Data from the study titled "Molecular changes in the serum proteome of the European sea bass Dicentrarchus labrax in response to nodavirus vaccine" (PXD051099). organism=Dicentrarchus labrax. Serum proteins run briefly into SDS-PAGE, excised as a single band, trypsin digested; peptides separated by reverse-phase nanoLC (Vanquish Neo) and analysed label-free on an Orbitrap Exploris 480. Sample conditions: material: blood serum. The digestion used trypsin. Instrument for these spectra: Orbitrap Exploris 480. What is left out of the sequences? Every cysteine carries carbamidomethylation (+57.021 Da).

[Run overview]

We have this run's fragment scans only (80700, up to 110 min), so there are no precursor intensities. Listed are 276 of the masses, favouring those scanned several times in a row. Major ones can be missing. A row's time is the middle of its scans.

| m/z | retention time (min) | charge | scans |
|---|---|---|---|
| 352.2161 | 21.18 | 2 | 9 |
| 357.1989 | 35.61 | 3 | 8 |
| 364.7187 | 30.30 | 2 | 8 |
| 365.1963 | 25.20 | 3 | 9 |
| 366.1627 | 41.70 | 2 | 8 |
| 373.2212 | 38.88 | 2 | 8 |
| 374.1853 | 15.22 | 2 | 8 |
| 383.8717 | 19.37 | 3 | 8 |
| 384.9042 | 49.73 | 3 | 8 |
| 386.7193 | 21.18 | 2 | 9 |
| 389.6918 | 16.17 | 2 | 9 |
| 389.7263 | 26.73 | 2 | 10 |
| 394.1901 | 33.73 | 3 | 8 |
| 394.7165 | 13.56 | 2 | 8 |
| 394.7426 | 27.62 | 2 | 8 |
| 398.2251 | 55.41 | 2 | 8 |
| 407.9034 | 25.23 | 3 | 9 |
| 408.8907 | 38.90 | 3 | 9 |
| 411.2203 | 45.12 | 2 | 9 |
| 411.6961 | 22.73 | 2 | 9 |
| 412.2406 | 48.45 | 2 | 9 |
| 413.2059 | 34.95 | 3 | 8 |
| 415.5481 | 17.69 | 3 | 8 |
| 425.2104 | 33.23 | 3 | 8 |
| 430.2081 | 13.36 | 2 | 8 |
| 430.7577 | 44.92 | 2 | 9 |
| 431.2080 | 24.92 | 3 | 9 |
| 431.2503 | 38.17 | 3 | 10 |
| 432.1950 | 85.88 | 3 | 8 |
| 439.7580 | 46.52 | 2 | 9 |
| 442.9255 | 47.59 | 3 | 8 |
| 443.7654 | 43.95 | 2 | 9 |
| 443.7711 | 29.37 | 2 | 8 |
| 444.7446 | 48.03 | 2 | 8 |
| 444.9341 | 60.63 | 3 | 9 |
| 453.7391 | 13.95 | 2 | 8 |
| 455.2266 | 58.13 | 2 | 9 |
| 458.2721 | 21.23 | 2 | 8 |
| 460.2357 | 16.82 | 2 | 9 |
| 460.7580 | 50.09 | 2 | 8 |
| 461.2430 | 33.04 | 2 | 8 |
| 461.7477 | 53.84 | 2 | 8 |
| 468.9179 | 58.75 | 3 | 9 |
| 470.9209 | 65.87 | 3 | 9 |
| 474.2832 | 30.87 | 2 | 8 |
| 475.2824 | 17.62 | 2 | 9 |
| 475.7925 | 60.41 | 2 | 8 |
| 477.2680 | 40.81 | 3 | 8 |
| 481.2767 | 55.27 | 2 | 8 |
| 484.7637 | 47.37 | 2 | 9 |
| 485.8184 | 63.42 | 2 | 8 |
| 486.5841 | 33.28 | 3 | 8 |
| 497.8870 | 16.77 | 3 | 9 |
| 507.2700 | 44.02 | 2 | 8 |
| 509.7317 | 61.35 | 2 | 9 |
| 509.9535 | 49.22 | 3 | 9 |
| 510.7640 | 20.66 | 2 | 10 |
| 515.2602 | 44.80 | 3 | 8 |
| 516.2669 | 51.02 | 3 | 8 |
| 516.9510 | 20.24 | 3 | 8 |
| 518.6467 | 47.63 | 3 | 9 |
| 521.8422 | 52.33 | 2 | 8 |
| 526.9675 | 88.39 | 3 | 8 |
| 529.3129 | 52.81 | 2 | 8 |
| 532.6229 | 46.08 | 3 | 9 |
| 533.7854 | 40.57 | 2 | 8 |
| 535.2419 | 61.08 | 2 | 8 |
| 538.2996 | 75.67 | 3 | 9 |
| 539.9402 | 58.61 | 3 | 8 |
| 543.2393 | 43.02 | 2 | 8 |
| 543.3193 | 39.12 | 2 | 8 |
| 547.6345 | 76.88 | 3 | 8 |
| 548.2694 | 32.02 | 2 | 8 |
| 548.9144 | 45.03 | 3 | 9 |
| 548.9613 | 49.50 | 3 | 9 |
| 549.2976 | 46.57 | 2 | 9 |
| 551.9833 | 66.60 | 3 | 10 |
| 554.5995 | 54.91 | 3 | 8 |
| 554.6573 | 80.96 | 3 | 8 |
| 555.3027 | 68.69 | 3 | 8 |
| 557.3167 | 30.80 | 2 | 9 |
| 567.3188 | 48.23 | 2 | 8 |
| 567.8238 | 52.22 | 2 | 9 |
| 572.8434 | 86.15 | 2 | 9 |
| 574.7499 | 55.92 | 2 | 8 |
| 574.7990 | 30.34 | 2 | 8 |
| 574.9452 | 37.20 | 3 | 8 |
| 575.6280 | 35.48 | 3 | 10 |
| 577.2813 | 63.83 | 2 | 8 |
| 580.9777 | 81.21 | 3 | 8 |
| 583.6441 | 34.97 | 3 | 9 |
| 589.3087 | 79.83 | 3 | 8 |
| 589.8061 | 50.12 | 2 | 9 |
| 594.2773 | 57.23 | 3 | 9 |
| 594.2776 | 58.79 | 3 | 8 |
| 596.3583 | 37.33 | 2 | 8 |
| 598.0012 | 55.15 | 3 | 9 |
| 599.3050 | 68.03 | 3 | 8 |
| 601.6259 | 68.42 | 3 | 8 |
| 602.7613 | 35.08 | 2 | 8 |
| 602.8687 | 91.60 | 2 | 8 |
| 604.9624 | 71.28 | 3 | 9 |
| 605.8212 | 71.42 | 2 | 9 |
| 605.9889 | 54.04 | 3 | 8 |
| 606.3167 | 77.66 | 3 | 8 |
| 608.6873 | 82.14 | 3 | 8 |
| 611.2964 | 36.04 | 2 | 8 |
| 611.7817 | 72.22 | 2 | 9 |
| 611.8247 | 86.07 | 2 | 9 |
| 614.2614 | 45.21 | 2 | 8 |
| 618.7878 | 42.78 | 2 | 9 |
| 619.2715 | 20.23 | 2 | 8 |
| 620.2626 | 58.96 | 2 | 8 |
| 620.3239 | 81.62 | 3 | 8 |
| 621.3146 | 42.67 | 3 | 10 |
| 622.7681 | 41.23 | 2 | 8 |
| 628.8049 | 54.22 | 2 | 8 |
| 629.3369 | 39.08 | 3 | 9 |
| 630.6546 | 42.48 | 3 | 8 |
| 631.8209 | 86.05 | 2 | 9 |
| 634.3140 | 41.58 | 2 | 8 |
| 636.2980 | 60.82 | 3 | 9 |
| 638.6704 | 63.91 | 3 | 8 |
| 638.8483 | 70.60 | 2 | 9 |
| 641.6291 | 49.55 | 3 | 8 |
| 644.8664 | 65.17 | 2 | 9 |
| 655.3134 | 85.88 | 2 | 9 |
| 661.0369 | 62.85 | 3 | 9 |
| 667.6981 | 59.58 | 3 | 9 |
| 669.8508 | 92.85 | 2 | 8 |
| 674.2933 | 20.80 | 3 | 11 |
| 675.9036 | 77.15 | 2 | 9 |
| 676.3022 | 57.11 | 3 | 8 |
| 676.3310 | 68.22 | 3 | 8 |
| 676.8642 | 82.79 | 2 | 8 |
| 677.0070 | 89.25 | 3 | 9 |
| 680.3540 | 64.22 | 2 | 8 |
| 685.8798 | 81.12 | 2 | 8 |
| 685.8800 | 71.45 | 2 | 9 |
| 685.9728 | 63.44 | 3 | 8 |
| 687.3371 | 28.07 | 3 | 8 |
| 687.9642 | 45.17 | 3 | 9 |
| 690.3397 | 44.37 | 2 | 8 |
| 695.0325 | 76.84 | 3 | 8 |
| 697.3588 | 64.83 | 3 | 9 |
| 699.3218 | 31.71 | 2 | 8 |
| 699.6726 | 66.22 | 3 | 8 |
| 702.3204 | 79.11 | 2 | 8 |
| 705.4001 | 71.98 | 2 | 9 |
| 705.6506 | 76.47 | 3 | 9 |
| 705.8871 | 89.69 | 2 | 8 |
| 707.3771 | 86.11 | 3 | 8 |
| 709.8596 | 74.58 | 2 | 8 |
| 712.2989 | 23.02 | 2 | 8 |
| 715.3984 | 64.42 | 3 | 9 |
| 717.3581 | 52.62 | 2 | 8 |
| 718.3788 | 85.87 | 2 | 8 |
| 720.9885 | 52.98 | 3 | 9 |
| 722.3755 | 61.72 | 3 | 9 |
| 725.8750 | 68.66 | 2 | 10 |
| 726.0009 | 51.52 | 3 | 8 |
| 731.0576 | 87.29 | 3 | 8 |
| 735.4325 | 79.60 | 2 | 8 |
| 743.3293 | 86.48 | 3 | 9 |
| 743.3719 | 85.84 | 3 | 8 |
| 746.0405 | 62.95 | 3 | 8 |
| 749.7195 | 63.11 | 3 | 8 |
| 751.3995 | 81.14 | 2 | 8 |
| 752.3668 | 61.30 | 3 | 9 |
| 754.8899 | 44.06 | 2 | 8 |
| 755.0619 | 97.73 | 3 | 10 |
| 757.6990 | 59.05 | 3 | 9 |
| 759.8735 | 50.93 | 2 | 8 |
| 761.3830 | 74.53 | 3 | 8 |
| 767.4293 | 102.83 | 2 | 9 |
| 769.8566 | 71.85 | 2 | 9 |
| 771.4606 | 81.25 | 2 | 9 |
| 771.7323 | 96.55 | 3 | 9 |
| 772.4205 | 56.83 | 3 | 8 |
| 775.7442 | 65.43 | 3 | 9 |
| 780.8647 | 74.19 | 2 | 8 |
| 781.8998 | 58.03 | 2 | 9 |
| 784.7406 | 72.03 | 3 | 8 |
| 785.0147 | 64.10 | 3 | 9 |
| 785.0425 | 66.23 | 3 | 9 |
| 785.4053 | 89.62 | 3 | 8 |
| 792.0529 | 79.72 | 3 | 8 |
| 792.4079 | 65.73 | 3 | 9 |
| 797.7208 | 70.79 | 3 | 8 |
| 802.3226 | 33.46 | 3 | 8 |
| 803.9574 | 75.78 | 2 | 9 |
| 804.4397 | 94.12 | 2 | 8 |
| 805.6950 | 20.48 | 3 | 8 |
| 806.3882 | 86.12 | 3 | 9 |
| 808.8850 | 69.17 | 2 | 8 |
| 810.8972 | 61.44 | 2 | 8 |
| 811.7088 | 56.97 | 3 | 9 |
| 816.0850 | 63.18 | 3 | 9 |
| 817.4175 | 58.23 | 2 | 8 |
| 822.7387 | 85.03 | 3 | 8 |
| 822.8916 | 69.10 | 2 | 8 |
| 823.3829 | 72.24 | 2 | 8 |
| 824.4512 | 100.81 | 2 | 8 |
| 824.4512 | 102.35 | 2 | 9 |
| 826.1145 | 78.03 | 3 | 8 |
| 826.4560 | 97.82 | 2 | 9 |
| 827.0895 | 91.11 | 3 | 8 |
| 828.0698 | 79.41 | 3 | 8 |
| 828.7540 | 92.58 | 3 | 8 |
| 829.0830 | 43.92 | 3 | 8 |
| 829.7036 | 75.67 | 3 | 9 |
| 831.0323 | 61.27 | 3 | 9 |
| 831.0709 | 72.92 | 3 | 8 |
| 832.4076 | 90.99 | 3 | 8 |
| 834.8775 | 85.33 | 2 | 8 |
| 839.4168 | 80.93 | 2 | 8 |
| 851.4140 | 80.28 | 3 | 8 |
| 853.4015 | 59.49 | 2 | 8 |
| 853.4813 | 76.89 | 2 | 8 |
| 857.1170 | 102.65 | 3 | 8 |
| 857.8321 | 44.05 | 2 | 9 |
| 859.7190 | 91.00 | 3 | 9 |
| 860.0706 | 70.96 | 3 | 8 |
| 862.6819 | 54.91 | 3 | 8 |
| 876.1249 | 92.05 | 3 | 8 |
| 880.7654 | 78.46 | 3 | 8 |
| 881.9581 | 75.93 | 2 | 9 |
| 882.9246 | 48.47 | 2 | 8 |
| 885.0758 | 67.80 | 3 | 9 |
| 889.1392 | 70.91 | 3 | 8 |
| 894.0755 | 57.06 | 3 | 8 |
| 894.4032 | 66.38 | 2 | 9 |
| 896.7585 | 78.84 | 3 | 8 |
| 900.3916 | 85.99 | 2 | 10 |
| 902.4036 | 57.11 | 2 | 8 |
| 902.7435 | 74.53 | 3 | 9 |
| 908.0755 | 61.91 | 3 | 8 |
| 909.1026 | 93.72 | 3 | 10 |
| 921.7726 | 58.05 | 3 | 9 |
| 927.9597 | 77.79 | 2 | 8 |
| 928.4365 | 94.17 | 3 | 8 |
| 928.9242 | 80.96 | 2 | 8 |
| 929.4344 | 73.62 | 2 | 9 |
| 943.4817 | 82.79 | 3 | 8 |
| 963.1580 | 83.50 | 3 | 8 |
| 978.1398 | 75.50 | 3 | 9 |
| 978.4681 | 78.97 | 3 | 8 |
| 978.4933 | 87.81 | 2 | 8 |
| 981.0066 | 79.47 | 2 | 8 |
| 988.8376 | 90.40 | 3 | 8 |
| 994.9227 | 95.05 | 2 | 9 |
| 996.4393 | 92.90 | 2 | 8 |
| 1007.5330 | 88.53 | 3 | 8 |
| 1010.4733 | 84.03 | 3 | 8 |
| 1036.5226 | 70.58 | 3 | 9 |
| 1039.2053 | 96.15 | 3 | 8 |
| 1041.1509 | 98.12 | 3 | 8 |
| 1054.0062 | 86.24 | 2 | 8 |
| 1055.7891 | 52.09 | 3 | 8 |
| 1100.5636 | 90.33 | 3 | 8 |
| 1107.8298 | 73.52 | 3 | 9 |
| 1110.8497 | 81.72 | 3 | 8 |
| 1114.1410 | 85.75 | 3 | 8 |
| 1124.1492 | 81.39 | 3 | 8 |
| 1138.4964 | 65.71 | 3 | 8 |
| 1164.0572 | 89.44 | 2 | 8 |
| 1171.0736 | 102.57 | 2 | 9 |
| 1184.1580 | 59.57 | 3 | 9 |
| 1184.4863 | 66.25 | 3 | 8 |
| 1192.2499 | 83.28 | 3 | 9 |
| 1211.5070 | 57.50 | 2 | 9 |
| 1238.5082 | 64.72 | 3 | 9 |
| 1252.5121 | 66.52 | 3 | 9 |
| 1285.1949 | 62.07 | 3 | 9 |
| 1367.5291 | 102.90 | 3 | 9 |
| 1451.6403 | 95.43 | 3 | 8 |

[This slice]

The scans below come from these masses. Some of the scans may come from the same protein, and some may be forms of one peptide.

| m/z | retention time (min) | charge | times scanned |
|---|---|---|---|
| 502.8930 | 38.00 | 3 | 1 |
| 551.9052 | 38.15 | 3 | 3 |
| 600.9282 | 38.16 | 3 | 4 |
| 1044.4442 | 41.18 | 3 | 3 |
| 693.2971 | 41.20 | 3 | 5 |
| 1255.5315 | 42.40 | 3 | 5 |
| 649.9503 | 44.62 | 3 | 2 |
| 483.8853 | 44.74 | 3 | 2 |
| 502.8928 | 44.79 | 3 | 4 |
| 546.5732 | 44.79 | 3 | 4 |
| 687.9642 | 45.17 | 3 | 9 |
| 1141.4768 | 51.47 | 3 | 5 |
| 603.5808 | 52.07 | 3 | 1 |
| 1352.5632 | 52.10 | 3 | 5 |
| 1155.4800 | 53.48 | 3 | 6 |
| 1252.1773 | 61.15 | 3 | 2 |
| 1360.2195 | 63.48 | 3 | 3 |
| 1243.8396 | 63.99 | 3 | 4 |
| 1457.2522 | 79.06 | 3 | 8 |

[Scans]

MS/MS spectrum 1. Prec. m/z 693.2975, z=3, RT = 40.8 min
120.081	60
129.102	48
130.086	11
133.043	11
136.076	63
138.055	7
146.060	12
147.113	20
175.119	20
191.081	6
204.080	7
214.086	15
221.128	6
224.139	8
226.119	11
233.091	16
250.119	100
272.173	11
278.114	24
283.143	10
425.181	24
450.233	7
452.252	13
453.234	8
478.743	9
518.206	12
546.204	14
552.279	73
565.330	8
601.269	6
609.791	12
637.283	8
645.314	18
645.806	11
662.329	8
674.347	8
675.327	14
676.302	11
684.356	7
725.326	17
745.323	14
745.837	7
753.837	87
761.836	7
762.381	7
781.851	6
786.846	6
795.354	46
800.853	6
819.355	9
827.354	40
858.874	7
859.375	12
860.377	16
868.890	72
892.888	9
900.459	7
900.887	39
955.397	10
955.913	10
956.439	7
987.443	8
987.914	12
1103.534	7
Explained peaks: 120.081 is F immonium | 133.043 is C(cam) immonium | 136.076 is Y immonium | 175.119 is y1 | 250.119 is a2 | 272.173 is y2 | 278.114 is b2 | 425.181 is b3 | 450.233 is y8^2 | 478.743 is y9^2 | 552.279 is y10^2 | 609.791 is y11^2 | 645.314 is y12^2 | 725.326 is y13^2 | 745.323 is y14-NH3^2 | 753.837 is y14^2 | 795.354 is y15-CH4SO^2 | 827.354 is y15^2 | 868.890 is y16-CH4SO^2 | 900.887 is y16^2
Rank 1: NYFM[Oxidation]GCADFGHGGGYRPR
Estimated probability: 0.99
Other possibilities: none close
From: Hemopexin (hpxb, A0A8C4HWD1)

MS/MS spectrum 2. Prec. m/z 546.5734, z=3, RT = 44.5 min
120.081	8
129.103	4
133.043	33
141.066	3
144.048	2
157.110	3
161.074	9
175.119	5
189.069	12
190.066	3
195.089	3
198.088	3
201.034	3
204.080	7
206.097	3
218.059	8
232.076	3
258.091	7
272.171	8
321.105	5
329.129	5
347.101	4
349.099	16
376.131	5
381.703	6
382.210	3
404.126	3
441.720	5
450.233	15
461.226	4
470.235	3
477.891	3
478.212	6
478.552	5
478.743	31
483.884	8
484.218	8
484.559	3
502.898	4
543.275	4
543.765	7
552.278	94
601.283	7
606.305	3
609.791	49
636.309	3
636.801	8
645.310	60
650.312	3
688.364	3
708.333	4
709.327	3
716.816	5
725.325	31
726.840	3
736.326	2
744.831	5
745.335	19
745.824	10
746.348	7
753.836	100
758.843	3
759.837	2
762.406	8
Compared with scan 1, this peptide measures about 440.17 Da lighter. Recurring here: that scan's y2, y8^2, y9^2, y10^2, y11^2, y12^2, y13^2 and y14^2.
Explained peaks: 120.081 is F immonium | 133.043 is C(cam) immonium | 157.110 is y1-H2O | 161.074 is a2 | 175.119 is y1 | 189.069 is b2 | 190.066 is internal GC-CO | 195.089 is internal GH | 204.080 is internal CA-CO | 218.059 is internal GC | 232.076 is internal CA | 272.171 is y2 | 321.105 is a3 | 347.101 is internal CAD | 349.099 is b3 | 381.703 is y7^2 | 404.126 is internal GCAD | 441.720 is y8-NH3^2 | 450.233 is y8^2 | 470.235 is y9-NH3^2 | 478.743 is y9^2 | 483.884 is y13^3 | 484.218 is y13^3 isotope | 543.765 is y10-NH3^2 | 552.278 is y10^2 | 601.283 is y11-NH3^2 | 609.791 is y11^2 | 636.309 is y12-H2O^2 | 636.801 is y12-NH3^2 | 645.310 is y12^2 | 716.816 is y13-NH3^2 | 725.325 is y13^2 | 744.831 is y14-H2O^2 | 753.836 is y14^2 | 762.406 is y7
Rank 1: MGCADFGHGGGYRPR
Estimated probability: 0.99
Other possibilities: none close
From: Hemopexin (hpxb, A0A8C4HWD1)

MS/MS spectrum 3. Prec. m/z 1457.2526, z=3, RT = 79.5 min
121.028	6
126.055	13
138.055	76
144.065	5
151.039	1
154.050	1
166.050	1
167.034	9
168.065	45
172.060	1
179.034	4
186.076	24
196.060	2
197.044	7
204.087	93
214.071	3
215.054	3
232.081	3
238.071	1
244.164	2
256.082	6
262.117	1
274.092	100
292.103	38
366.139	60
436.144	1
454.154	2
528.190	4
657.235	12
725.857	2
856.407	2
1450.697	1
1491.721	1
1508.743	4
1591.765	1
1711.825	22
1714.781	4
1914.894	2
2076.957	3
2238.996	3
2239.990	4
Explained peaks: no ion series assigned
Rank 1: none found

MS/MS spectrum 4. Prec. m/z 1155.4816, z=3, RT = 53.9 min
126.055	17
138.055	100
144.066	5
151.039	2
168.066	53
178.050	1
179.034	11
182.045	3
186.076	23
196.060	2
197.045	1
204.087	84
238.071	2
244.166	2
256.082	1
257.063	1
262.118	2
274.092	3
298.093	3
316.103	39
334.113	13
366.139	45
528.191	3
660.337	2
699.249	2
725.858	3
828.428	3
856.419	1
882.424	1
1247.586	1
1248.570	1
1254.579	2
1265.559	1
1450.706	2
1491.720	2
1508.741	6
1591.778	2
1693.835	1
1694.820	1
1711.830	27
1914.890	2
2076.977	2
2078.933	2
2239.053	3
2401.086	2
Explained peaks: no ion series assigned
Rank 1: unknown

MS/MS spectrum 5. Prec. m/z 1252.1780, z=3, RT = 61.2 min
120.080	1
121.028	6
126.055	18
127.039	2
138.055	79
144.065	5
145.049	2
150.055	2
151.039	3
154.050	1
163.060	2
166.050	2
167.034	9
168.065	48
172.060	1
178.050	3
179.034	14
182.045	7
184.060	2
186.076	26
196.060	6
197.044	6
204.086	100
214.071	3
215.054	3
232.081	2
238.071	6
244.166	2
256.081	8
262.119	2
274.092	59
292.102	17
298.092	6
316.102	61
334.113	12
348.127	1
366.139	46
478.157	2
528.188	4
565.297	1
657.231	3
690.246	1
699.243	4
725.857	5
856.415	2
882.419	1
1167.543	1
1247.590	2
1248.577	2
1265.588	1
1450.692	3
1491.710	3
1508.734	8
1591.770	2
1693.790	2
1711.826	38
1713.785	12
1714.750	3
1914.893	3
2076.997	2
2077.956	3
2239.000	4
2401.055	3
Explained peaks: 120.080 is F immonium | 138.055 is HexNAc fragment oxonium | 144.065 is HexNAc fragment oxonium | 168.065 is HexNAc-2H2O oxonium | 186.076 is HexNAc-H2O oxonium | 204.086 is HexNAc oxonium | 244.166 is y2 | 262.119 is b2 | 274.092 is NeuAc-H2O oxonium | 292.102 is NeuAc oxonium | 366.139 is HexHexNAc oxonium | 528.188 is Hex2HexNAc oxonium | 565.297 is y5 | 657.231 is HexHexNAcNeuAc oxonium | 856.415 is Y1^2 | 1247.590 is b12-H2O | 1248.577 is b12-NH3 | 1265.588 is b12 | 1508.734 is Y0 | 1711.826 is Y1 | 1914.893 is Y2 | 2239.000 is Y4 | 2401.055 is Y5
Rank 1: FNPVSGEVN[Glycan:HexNAc5Hex4NeuAc2]GTYPK
Estimated probability: 0.90
Other possibilities: none close
From: Hemopexin (hpxb, A0A8C4HWD1)

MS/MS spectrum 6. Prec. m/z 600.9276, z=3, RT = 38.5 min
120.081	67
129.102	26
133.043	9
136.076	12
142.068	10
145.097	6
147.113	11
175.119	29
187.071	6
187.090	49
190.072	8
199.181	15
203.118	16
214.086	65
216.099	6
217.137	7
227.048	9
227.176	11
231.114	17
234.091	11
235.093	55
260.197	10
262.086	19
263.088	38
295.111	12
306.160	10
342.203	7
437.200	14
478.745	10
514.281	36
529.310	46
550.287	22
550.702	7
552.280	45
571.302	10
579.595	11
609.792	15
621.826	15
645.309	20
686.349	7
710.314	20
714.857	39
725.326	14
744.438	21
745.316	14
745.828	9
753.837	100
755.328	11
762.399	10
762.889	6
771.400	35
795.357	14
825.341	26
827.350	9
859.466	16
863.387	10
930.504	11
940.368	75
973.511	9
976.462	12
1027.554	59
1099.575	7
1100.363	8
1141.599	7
Against scan 1, the neutral mass is about 277.11 Da lighter. The peaks in common include scan 1's y1, y9^2, y10^2, y11^2, y12^2, y13^2, y14^2 and y15^2.
Explained peaks: 120.081 is F immonium | 133.043 is C(cam) immonium | 136.076 is Y immonium | 175.119 is y1 | 231.114 is b2-CH4SO | 295.111 is b2 | 478.745 is y9^2 | 552.280 is y10^2 | 579.595 is p-CH4SO^3 | 609.792 is y11^2 | 645.309 is y12^2 | 725.326 is y13^2 | 745.316 is y14-NH3^2 | 753.837 is y14^2 | 762.399 is y7 | 795.357 is y15-CH4SO^2 | 827.350 is y15^2
Rank 1: FM[Oxidation]GCADFGHGGGYRPR
Estimated probability: 0.99
Other possibilities: none close
From: Hemopexin (hpxb, A0A8C4HWD1)

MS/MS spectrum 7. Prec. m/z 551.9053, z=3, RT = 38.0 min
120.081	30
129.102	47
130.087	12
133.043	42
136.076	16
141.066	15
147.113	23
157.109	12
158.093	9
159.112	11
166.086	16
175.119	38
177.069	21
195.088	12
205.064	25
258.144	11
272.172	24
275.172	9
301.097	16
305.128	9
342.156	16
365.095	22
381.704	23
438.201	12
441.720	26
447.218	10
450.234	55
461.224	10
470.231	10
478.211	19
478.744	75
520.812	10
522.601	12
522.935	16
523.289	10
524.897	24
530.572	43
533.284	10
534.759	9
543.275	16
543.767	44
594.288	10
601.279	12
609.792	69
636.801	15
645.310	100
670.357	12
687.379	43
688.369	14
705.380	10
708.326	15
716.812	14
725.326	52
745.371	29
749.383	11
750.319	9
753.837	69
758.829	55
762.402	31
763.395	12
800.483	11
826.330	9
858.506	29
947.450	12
Against scan 2, the neutral mass is about 16.00 Da heavier. Recurring here: scan 2's y7, y7^2, y8^2, y9^2, y11^2, y12^2, y13^2 and y14^2. Moved by the same mass: scan 2's b2 to 205.064, b3 to 365.095.
Explained peaks: 120.081 is F immonium | 133.043 is C(cam) immonium | 136.076 is Y immonium | 141.066 is b2-CH4SO | 157.109 is y1-H2O | 158.093 is y1-NH3 | 175.119 is y1 | 177.069 is a2 | 195.088 is internal GH | 205.064 is b2 | 272.172 is y2 | 301.097 is b3-CH4SO | 342.156 is internal FGH | 365.095 is b3 | 381.704 is y7^2 | 441.720 is y8-NH3^2 | 450.234 is y8^2 | 470.231 is y9-NH3^2 | 478.744 is y9^2 | 530.572 is p-CH4SO^3 | 543.767 is y10-NH3^2 | 601.279 is y11-NH3^2 | 609.792 is y11^2 | 636.801 is y12-NH3^2 | 645.310 is y12^2 | 705.380 is y6 | 716.812 is y13-NH3^2 | 725.326 is y13^2 | 745.371 is y7-NH3 | 753.837 is y14^2 | 762.402 is y7
Rank 1: M[Oxidation]GCADFGHGGGYRPR
Estimated probability: 0.99
Other possibilities: none close
From: Hemopexin (hpxb, A0A8C4HWD1)

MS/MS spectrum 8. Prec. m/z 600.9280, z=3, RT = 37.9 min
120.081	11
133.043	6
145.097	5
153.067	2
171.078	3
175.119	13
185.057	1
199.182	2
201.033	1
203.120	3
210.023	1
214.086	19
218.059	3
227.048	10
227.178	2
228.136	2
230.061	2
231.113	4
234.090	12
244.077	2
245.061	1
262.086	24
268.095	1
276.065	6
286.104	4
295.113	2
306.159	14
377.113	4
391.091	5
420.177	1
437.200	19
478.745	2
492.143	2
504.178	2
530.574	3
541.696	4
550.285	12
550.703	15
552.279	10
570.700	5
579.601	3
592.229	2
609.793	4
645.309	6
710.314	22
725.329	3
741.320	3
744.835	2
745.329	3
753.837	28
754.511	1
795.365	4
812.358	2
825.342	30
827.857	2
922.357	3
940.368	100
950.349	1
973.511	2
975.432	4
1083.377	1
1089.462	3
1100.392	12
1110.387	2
Same precursor as scan 6. The peaks in common include that scan's b2, y1, y9^2, y10^2, y11^2, y12^2, y13^2 and y14^2.
Explained peaks: 120.081 is F immonium | 133.043 is C(cam) immonium | 175.119 is y1 | 231.113 is b2-CH4SO | 295.113 is b2 | 478.745 is y9^2 | 552.279 is y10^2 | 609.793 is y11^2 | 645.309 is y12^2 | 725.329 is y13^2 | 744.835 is y14-H2O^2 | 745.329 is y14-NH3^2 | 753.837 is y14^2
Rank 1: FM[Oxidation]GCADFGHGGGYRPR
Estimated probability: 0.90
Other possibilities: none close
From: Hemopexin (hpxb, A0A8C4HWD1)

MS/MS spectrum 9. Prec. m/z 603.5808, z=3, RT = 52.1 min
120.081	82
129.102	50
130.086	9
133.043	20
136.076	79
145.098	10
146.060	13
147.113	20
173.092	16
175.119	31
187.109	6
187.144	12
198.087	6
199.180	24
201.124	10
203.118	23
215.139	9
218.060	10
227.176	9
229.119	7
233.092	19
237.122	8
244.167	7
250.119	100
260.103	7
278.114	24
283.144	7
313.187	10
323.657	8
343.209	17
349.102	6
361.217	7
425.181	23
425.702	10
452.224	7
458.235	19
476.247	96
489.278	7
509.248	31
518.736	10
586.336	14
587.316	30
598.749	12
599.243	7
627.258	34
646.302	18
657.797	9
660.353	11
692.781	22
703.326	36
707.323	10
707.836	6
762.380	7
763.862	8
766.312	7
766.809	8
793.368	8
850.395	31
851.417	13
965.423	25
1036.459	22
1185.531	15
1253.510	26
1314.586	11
Compared with scan 1, the neutral mass is about 269.15 Da lighter. Recurring here: that scan's b2, b3 and y1. Shifted by that mass, divided by the ion's charge: that scan's y15^2 to 692.781 (y13^2 here), y16^2 to 766.312 (y14^2 here).
Explained peaks: 120.081 is F immonium | 133.043 is C(cam) immonium | 136.076 is Y immonium | 175.119 is y1 | 218.060 is internal GC | 250.119 is a2 | 260.103 is b2-H2O | 278.114 is b2 | 323.657 is y6^2 | 349.102 is internal MGC | 425.181 is b3 | 425.702 is y8^2 | 452.224 is y4 | 509.248 is y5 | 518.736 is y10^2 | 598.749 is y11^2 | 627.258 is y12^2 | 646.302 is y6 | 692.781 is y13^2 | 703.326 is y7 | 766.312 is y14^2 | 766.809 is y14^2 isotope | 850.395 is y8 | 965.423 is y9 | 1036.459 is y10 | 1253.510 is y12
Rank 1: NYFMGCADFGHGGGYR
Estimated probability: 0.99
Other possibilities: none close
From: Hemopexin (hpxb, A0A8C4HWD1)

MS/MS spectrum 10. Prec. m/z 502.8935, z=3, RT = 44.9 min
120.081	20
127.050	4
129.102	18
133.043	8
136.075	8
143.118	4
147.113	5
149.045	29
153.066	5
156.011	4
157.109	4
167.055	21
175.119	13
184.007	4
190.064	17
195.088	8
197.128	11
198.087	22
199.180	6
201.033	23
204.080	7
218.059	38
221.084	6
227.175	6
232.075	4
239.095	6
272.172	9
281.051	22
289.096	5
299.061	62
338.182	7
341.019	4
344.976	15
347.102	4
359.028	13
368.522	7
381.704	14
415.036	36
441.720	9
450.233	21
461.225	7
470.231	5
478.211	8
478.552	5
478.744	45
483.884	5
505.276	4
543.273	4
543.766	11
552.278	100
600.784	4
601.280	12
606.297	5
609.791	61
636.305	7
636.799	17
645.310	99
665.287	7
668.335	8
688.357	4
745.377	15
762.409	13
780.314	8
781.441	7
Relative to scan 2, the neutral mass is about 131.04 Da lighter. Shared peaks include that scan's y2, y7^2, y8^2, y9^2, y10^2, y11^2, y12^2 and y13^3. Shifted by that mass: that scan's b3 to 218.059 (b2 here).
Explained peaks: 120.081 is F immonium | 133.043 is C(cam) immonium | 136.075 is Y immonium | 157.109 is y1-H2O | 175.119 is y1 | 190.064 is a2 | 195.088 is internal GH | 204.080 is internal CA-CO | 218.059 is b2 | 232.075 is internal CA | 272.172 is y2 | 289.096 is b3 | 347.102 is internal CAD | 381.704 is y7^2 | 441.720 is y8-NH3^2 | 450.233 is y8^2 | 470.231 is y9-NH3^2 | 478.744 is y9^2 | 483.884 is y13^3 | 543.766 is y10-NH3^2 | 552.278 is y10^2 | 600.784 is y11-H2O^2 | 601.280 is y11-NH3^2 | 609.791 is y11^2 | 636.305 is y12-H2O^2 | 636.799 is y12-NH3^2 | 645.310 is y12^2 | 688.357 is y6-NH3 | 745.377 is y7-NH3
Rank 1: GCADFGHGGGYRPR
Estimated probability: 0.99
Other possibilities: none close
From: Hemopexin (hpxb, A0A8C4HWD1)

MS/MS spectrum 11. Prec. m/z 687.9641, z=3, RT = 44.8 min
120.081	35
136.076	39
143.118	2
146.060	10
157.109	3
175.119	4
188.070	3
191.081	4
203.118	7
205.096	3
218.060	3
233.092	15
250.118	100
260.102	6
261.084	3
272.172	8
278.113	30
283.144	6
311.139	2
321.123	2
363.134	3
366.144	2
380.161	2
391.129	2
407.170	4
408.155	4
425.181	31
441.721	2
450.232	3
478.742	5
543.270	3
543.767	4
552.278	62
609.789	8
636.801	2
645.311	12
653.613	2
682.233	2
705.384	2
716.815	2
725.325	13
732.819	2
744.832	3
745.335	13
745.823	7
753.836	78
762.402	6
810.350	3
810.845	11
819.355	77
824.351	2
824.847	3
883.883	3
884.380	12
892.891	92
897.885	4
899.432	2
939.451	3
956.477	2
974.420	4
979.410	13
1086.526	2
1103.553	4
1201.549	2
Relative to scan 1, the neutral mass is about 16.00 Da lighter. Shared peaks include that scan's y2, y8^2, y9^2, y10^2, y11^2, y12^2, y13^2 and y14^2. Shifted by that mass, divided by the ion's charge: that scan's y15^2 to 819.355, y16^2 to 892.891.
Explained peaks: 120.081 is F immonium | 136.076 is Y immonium | 157.109 is y1-H2O | 175.119 is y1 | 205.096 is internal FG | 218.060 is internal GC | 250.118 is a2 | 260.102 is b2-H2O | 261.084 is b2-NH3 | 272.172 is y2 | 278.113 is b2 | 283.144 is internal YF-CO | 311.139 is internal YF | 407.170 is b3-H2O | 408.155 is b3-NH3 | 425.181 is b3 | 441.721 is y8-NH3^2 | 450.232 is y8^2 | 478.742 is y9^2 | 543.767 is y10-NH3^2 | 552.278 is y10^2 | 609.789 is y11^2 | 636.801 is y12-NH3^2 | 645.311 is y12^2 | 705.384 is y6 | 716.815 is y13-NH3^2 | 725.325 is y13^2 | 744.832 is y14-H2O^2 | 753.836 is y14^2 | 762.402 is y7 | 810.350 is y15-H2O^2 | 810.845 is y15-NH3^2 | 819.355 is y15^2 | 883.883 is y16-H2O^2 | 884.380 is y16-NH3^2 | 892.891 is y16^2 | 939.451 is y9-NH3 | 956.477 is y9 | 974.420 is y17^2 | 1086.526 is y10-NH3 | 1103.553 is y10 | 1201.549 is y11-NH3
Rank 1: NYFMGCADFGHGGGYRPR
Estimated probability: 0.99
Other possibilities: none close
From: Hemopexin (hpxb, A0A8C4HWD1)

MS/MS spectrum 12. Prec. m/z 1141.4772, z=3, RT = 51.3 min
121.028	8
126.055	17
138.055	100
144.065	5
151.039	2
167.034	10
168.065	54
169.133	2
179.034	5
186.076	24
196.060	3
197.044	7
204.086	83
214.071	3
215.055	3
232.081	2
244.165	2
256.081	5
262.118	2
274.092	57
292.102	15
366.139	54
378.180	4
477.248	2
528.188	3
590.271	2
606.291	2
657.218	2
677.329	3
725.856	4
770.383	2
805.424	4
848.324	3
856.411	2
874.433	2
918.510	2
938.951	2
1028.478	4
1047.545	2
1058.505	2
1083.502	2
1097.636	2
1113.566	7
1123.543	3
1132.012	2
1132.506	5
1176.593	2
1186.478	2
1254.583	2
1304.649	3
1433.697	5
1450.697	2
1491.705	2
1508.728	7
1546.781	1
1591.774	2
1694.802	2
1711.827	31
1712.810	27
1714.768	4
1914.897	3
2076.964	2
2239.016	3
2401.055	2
Explained peaks: no ion series assigned
Rank 1: unassigned

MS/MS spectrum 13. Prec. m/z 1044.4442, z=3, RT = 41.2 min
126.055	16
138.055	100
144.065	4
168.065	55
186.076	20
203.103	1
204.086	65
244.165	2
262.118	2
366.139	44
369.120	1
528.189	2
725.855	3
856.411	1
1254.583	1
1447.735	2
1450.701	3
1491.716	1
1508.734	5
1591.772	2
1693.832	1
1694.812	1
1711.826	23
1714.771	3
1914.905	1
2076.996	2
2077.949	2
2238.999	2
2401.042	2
Explained peaks: no ion series assigned
Rank 1: unknown

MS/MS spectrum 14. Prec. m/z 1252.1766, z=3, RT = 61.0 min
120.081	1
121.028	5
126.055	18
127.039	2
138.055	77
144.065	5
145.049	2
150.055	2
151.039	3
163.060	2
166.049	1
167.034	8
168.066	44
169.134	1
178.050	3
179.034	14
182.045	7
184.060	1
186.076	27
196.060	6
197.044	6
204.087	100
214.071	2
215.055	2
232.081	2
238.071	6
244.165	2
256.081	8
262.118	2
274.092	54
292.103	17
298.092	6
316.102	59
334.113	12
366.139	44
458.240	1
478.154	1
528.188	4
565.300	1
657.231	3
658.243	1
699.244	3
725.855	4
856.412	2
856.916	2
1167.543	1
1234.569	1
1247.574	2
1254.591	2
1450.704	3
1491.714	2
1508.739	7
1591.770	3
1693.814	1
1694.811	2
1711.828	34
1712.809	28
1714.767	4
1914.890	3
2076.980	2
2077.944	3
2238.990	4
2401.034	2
Explained peaks: 120.081 is F immonium | 138.055 is HexNAc fragment oxonium | 144.065 is HexNAc fragment oxonium | 168.066 is HexNAc-2H2O oxonium | 186.076 is HexNAc-H2O oxonium | 204.087 is HexNAc oxonium | 244.165 is y2 | 262.118 is b2 | 274.092 is NeuAc-H2O oxonium | 292.103 is NeuAc oxonium | 366.139 is HexHexNAc oxonium | 458.240 is b4 | 528.188 is Hex2HexNAc oxonium | 565.300 is y5 | 657.231 is HexHexNAcNeuAc oxonium | 856.412 is Y1^2 | 856.916 is Y1^2 isotope | 1247.574 is b12-H2O | 1508.739 is Y0 | 1711.828 is Y1 | 1914.890 is Y2 | 2076.980 is Y3 | 2238.990 is Y4 | 2401.034 is Y5
Rank 1: FNPVSGEVN[Glycan:HexNAc5Hex4NeuAc2]GTYPK
Estimated probability: 0.90
Other possibilities: none close
From: Hemopexin (hpxb, A0A8C4HWD1)

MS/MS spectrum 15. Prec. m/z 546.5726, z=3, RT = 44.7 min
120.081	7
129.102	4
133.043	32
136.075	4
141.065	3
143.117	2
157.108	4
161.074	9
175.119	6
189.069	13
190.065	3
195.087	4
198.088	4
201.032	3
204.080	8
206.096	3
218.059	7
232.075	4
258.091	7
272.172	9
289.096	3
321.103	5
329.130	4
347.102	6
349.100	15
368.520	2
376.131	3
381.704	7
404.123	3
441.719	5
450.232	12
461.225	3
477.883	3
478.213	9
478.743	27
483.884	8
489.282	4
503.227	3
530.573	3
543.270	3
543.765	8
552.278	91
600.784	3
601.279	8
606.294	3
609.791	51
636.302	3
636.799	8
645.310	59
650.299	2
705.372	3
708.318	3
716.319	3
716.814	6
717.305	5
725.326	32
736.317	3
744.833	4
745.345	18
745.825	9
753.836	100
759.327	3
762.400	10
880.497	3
Same precursor as scan 2 and at about the same time. The peaks in common include that scan's y8^2, y9^2, y10^2, y11^2, y12^2, y13^2, y13^3 and y14^2.
Explained peaks: 120.081 is F immonium | 133.043 is C(cam) immonium | 136.075 is Y immonium | 157.108 is y1-H2O | 161.074 is a2 | 175.119 is y1 | 189.069 is b2 | 190.065 is internal GC-CO | 195.087 is internal GH | 204.080 is internal CA-CO | 218.059 is internal GC | 232.075 is internal CA | 272.172 is y2 | 289.096 is internal GCA | 321.103 is a3 | 347.102 is internal CAD | 349.100 is b3 | 381.704 is y7^2 | 404.123 is internal GCAD | 441.719 is y8-NH3^2 | 450.232 is y8^2 | 478.743 is y9^2 | 483.884 is y13^3 | 543.765 is y10-NH3^2 | 552.278 is y10^2 | 600.784 is y11-H2O^2 | 601.279 is y11-NH3^2 | 609.791 is y11^2 | 636.302 is y12-H2O^2 | 636.799 is y12-NH3^2 | 645.310 is y12^2 | 705.372 is y6 | 716.319 is y13-H2O^2 | 716.814 is y13-NH3^2 | 725.326 is y13^2 | 744.833 is y14-H2O^2 | 753.836 is y14^2 | 762.400 is y7
Rank 1: MGCADFGHGGGYRPR
Estimated probability: 0.99
Other possibilities: none close
From: Hemopexin (hpxb, A0A8C4HWD1)

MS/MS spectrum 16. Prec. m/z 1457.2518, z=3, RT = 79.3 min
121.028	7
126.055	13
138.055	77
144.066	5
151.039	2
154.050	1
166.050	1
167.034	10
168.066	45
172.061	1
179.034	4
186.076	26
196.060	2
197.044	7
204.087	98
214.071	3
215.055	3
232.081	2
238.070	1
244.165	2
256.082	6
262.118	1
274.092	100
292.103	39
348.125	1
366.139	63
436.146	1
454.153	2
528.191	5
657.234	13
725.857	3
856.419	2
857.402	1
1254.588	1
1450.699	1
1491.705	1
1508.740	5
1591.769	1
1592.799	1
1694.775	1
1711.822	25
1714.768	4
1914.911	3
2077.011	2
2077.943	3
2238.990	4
Explained peaks: no ion series assigned
Rank 1: unknown

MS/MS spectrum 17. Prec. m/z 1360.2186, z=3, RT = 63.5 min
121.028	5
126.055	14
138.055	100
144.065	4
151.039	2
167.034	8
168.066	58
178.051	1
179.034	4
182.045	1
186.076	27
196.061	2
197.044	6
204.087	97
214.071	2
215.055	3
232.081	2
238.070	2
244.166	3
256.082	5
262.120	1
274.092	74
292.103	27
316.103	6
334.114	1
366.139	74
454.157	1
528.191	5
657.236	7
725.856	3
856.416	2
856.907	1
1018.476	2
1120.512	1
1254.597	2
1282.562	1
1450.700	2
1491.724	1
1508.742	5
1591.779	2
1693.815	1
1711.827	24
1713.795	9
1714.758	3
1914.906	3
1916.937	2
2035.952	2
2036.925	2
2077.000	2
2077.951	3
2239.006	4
Explained peaks: no ion series assigned
Rank 1: none found

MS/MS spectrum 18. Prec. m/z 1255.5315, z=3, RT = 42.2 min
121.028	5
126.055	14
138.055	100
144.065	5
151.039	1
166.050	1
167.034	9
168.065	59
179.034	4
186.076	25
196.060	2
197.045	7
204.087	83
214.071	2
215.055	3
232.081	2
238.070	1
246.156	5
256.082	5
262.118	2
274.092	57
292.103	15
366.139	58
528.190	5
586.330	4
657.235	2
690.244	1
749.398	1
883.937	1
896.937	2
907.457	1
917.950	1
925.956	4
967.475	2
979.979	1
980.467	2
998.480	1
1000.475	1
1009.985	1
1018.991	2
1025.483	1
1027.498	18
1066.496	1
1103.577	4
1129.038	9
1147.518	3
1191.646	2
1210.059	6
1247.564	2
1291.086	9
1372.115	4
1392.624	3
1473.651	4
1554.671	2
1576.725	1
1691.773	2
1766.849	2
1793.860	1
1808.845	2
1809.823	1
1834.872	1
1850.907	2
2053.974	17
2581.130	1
Explained peaks: 138.055 is HexNAc fragment oxonium | 144.065 is HexNAc fragment oxonium | 168.065 is HexNAc-2H2O oxonium | 186.076 is HexNAc-H2O oxonium | 204.087 is HexNAc oxonium | 246.156 is y2 | 262.118 is b2 | 274.092 is NeuAc-H2O oxonium | 292.103 is NeuAc oxonium | 366.139 is HexHexNAc oxonium | 528.190 is Hex2HexNAc oxonium | 586.330 is y5 | 657.235 is HexHexNAcNeuAc oxonium | 749.398 is y6 | 907.457 is y8 | 925.956 is Y0^2 | 1027.498 is Y1^2 | 1129.038 is Y2^2 | 1210.059 is Y3^2 | 1247.564 is b12-H2O | 1291.086 is Y4^2 | 1372.115 is Y5^2 | 1850.907 is Y0 | 2053.974 is Y1
Rank 1: FNPVSGEVN[Glycan:HexNAc4Hex5NeuAc1]GTYPKDAR
Estimated probability: 0.90
Other possibilities: none close
From: Hemopexin (hpxb, A0A8C4HWD1)

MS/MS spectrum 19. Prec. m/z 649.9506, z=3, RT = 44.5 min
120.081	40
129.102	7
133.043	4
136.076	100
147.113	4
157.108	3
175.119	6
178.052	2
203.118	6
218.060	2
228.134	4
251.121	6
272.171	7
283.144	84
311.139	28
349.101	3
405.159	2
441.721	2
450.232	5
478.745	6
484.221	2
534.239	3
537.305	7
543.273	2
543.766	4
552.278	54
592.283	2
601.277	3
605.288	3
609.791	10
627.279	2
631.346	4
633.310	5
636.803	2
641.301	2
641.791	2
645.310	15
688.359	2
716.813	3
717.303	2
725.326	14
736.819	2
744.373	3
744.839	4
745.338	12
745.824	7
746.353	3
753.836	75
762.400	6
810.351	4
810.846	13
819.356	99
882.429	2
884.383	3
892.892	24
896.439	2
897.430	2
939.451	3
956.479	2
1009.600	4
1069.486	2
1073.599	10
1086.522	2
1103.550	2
Relative to scan 11, this peptide measures about 114.04 Da lighter. The peaks in common include that scan's y10, y10^2, y11^2, y12^2, y13^2, y14^2, y15^2 and y16^2. Moved by the same mass: that scan's b3 to 311.139 (b2 here).
Explained peaks: 120.081 is F immonium | 133.043 is C(cam) immonium | 136.076 is Y immonium | 157.108 is y1-H2O | 175.119 is y1 | 218.060 is internal GC | 272.171 is y2 | 283.144 is a2 | 311.139 is b2 | 349.101 is internal MGC | 441.721 is y8-NH3^2 | 450.232 is y8^2 | 478.745 is y9^2 | 543.766 is y10-NH3^2 | 552.278 is y10^2 | 601.277 is y11-NH3^2 | 609.791 is y11^2 | 645.310 is y12^2 | 688.359 is y6-NH3 | 716.813 is y13-NH3^2 | 725.326 is y13^2 | 753.836 is y14^2 | 762.400 is y7 | 810.351 is y15-H2O^2 | 810.846 is y15-NH3^2 | 819.356 is y15^2 | 882.429 is y8-NH3 | 884.383 is y16-NH3^2 | 892.892 is y16^2 | 939.451 is y9-NH3 | 956.479 is y9 | 1086.522 is y10-NH3 | 1103.550 is y10
Rank 1: YFMGCADFGHGGGYRPR
Estimated probability: 0.99
Other possibilities: none close
From: Hemopexin (hpxb, A0A8C4HWD1)

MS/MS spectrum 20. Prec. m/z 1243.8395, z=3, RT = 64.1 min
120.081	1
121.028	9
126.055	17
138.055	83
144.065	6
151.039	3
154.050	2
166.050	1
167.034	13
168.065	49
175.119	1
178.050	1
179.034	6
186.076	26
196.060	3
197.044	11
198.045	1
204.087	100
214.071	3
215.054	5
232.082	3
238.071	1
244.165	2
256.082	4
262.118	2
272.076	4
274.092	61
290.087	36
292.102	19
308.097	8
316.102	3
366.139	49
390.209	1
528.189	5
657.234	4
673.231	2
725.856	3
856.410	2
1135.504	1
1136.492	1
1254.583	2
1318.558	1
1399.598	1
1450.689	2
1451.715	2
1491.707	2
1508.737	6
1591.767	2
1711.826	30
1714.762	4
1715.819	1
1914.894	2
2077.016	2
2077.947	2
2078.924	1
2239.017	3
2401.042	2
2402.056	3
Explained peaks: no ion series assigned
Rank 1: unknown

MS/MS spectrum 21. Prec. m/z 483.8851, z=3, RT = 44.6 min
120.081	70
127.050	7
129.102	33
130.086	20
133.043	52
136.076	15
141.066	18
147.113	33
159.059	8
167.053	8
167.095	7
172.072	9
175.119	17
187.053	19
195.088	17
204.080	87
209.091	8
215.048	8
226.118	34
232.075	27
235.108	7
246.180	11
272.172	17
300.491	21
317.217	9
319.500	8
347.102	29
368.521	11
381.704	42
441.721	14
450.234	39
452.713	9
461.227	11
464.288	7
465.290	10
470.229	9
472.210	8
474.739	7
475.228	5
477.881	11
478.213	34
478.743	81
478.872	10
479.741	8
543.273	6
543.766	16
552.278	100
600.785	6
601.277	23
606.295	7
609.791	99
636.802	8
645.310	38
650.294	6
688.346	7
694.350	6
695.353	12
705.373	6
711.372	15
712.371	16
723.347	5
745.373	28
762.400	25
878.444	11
Against scan 10, the neutral mass is about 57.03 Da lighter. Shared peaks include scan 10's y1, y2, y7^2, y8^2, y9^2, y10^2, y11^2 and y12^2. Shifted by that mass: scan 10's b3 to 232.075 (b2 here).
Explained peaks: 120.081 is F immonium | 133.043 is a1 | 136.076 is Y immonium | 172.072 is internal GGG | 175.119 is y1 | 195.088 is internal GH | 204.080 is a2 | 232.075 is b2 | 272.172 is y2 | 347.102 is b3 | 368.521 is y10^3 | 381.704 is y7^2 | 441.721 is y8-NH3^2 | 450.234 is y8^2 | 470.229 is y9-NH3^2 | 477.881 is p-H2O^3 | 478.213 is p-NH3^3 | 478.743 is y9^2 | 543.766 is y10-NH3^2 | 552.278 is y10^2 | 600.785 is y11-H2O^2 | 601.277 is y11-NH3^2 | 609.791 is y11^2 | 636.802 is y12-NH3^2 | 645.310 is y12^2 | 688.346 is y6-NH3 | 705.373 is y6 | 745.373 is y7-NH3 | 762.400 is y7
Rank 1: CADFGHGGGYRPR
Estimated probability: 0.99
Other possibilities: none close
From: Hemopexin (hpxb, A0A8C4HWD1)

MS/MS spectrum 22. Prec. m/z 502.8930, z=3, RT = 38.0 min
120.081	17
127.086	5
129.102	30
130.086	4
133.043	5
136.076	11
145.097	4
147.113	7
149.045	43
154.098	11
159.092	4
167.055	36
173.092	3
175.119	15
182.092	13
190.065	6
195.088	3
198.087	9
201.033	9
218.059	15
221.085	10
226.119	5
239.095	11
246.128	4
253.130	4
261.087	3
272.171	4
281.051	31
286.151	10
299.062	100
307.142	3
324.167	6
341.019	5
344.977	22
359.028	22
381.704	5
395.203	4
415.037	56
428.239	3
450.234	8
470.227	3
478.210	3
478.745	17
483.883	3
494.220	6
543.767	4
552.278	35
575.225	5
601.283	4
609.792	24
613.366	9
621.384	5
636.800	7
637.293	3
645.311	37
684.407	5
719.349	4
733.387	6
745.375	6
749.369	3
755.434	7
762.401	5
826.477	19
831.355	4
Same precursor as scan 10, but 7 min earlier. The peaks in common include that scan's y2, y7^2, y8^2, y9^2, y10^2, y11^2, y12^2 and y13^3.
Explained peaks: 120.081 is F immonium | 133.043 is C(cam) immonium | 136.076 is Y immonium | 175.119 is y1 | 190.065 is a2 | 218.059 is b2 | 272.171 is y2 | 381.704 is y7^2 | 450.234 is y8^2 | 470.227 is y9-NH3^2 | 478.745 is y9^2 | 483.883 is y13^3 | 543.767 is y10-NH3^2 | 552.278 is y10^2 | 601.283 is y11-NH3^2 | 609.792 is y11^2 | 636.800 is y12-NH3^2 | 645.311 is y12^2 | 745.375 is y7-NH3 | 762.401 is y7
Rank 1: GCADFGHGGGYRPR
Estimated probability: 0.99
Other possibilities: none close
From: Hemopexin (hpxb, A0A8C4HWD1)

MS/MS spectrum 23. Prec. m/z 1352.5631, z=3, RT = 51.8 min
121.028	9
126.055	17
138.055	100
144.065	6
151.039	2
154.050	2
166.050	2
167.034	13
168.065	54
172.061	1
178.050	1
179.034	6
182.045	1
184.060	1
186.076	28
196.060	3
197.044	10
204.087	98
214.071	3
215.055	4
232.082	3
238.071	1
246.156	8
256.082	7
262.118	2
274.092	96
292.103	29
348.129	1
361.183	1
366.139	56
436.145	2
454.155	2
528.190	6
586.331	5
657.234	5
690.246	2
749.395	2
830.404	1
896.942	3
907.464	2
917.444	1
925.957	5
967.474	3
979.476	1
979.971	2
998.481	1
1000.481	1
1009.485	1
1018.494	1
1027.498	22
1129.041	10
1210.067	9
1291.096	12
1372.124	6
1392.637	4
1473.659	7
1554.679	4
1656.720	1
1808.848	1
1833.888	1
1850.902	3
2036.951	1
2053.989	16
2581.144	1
Explained peaks: 138.055 is HexNAc fragment oxonium | 144.065 is HexNAc fragment oxonium | 168.065 is HexNAc-2H2O oxonium | 186.076 is HexNAc-H2O oxonium | 204.087 is HexNAc oxonium | 246.156 is y2 | 262.118 is b2 | 274.092 is NeuAc-H2O oxonium | 292.103 is NeuAc oxonium | 361.183 is y3 | 366.139 is HexHexNAc oxonium | 528.190 is Hex2HexNAc oxonium | 586.331 is y5 | 657.234 is HexHexNAcNeuAc oxonium | 749.395 is y6 | 830.404 is b8 | 907.464 is y8 | 925.957 is Y0^2 | 1027.498 is Y1^2 | 1129.041 is Y2^2 | 1210.067 is Y3^2 | 1291.096 is Y4^2 | 1372.124 is Y5^2 | 1850.902 is Y0 | 2053.989 is Y1
Rank 1: FNPVSGEVN[Glycan:HexNAc4Hex5NeuAc2]GTYPKDAR
Estimated probability: 0.90
Other possibilities: none close
From: Hemopexin (hpxb, A0A8C4HWD1)

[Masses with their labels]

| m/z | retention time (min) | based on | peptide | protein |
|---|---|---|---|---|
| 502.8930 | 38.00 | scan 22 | GCADFGHGGGYRPR | hpxb |
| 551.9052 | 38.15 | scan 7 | M[Oxidation]GCADFGHGGGYRPR | hpxb |
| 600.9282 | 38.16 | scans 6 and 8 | FM[Oxidation]GCADFGHGGGYRPR | hpxb |
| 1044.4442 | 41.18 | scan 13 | no label | - |
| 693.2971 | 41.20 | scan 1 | NYFM[Oxidation]GCADFGHGGGYRPR | hpxb |
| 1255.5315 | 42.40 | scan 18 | FNPVSGEVN[Glycan:HexNAc4Hex5NeuAc1]GTYPKDAR | hpxb |
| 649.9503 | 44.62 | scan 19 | YFMGCADFGHGGGYRPR | hpxb |
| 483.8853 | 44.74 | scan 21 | CADFGHGGGYRPR | hpxb |
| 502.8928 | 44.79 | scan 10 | GCADFGHGGGYRPR | hpxb |
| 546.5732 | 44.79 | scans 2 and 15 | MGCADFGHGGGYRPR | hpxb |
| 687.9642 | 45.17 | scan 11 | NYFMGCADFGHGGGYRPR | hpxb |
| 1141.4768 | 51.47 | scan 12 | no label | - |
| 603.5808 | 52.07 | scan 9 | NYFMGCADFGHGGGYR | hpxb |
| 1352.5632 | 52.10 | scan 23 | FNPVSGEVN[Glycan:HexNAc4Hex5NeuAc2]GTYPKDAR | hpxb |
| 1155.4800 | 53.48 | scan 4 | no label | - |
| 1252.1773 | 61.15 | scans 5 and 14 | FNPVSGEVN[Glycan:HexNAc5Hex4NeuAc2]GTYPK | hpxb |
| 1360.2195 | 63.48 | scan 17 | no label | - |
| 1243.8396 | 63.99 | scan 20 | no label | - |
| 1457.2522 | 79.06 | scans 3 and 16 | no label | - |

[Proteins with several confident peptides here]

- Scans 1, 2, 5, 6, 7, 8, 9, 10, 11, 14, 15, 18, 19, 21, 22 and 23: 9 peptides of Hemopexin (hpxb, A0A8C4HWD1). These scans cover residues 225-259 of its 449 residues.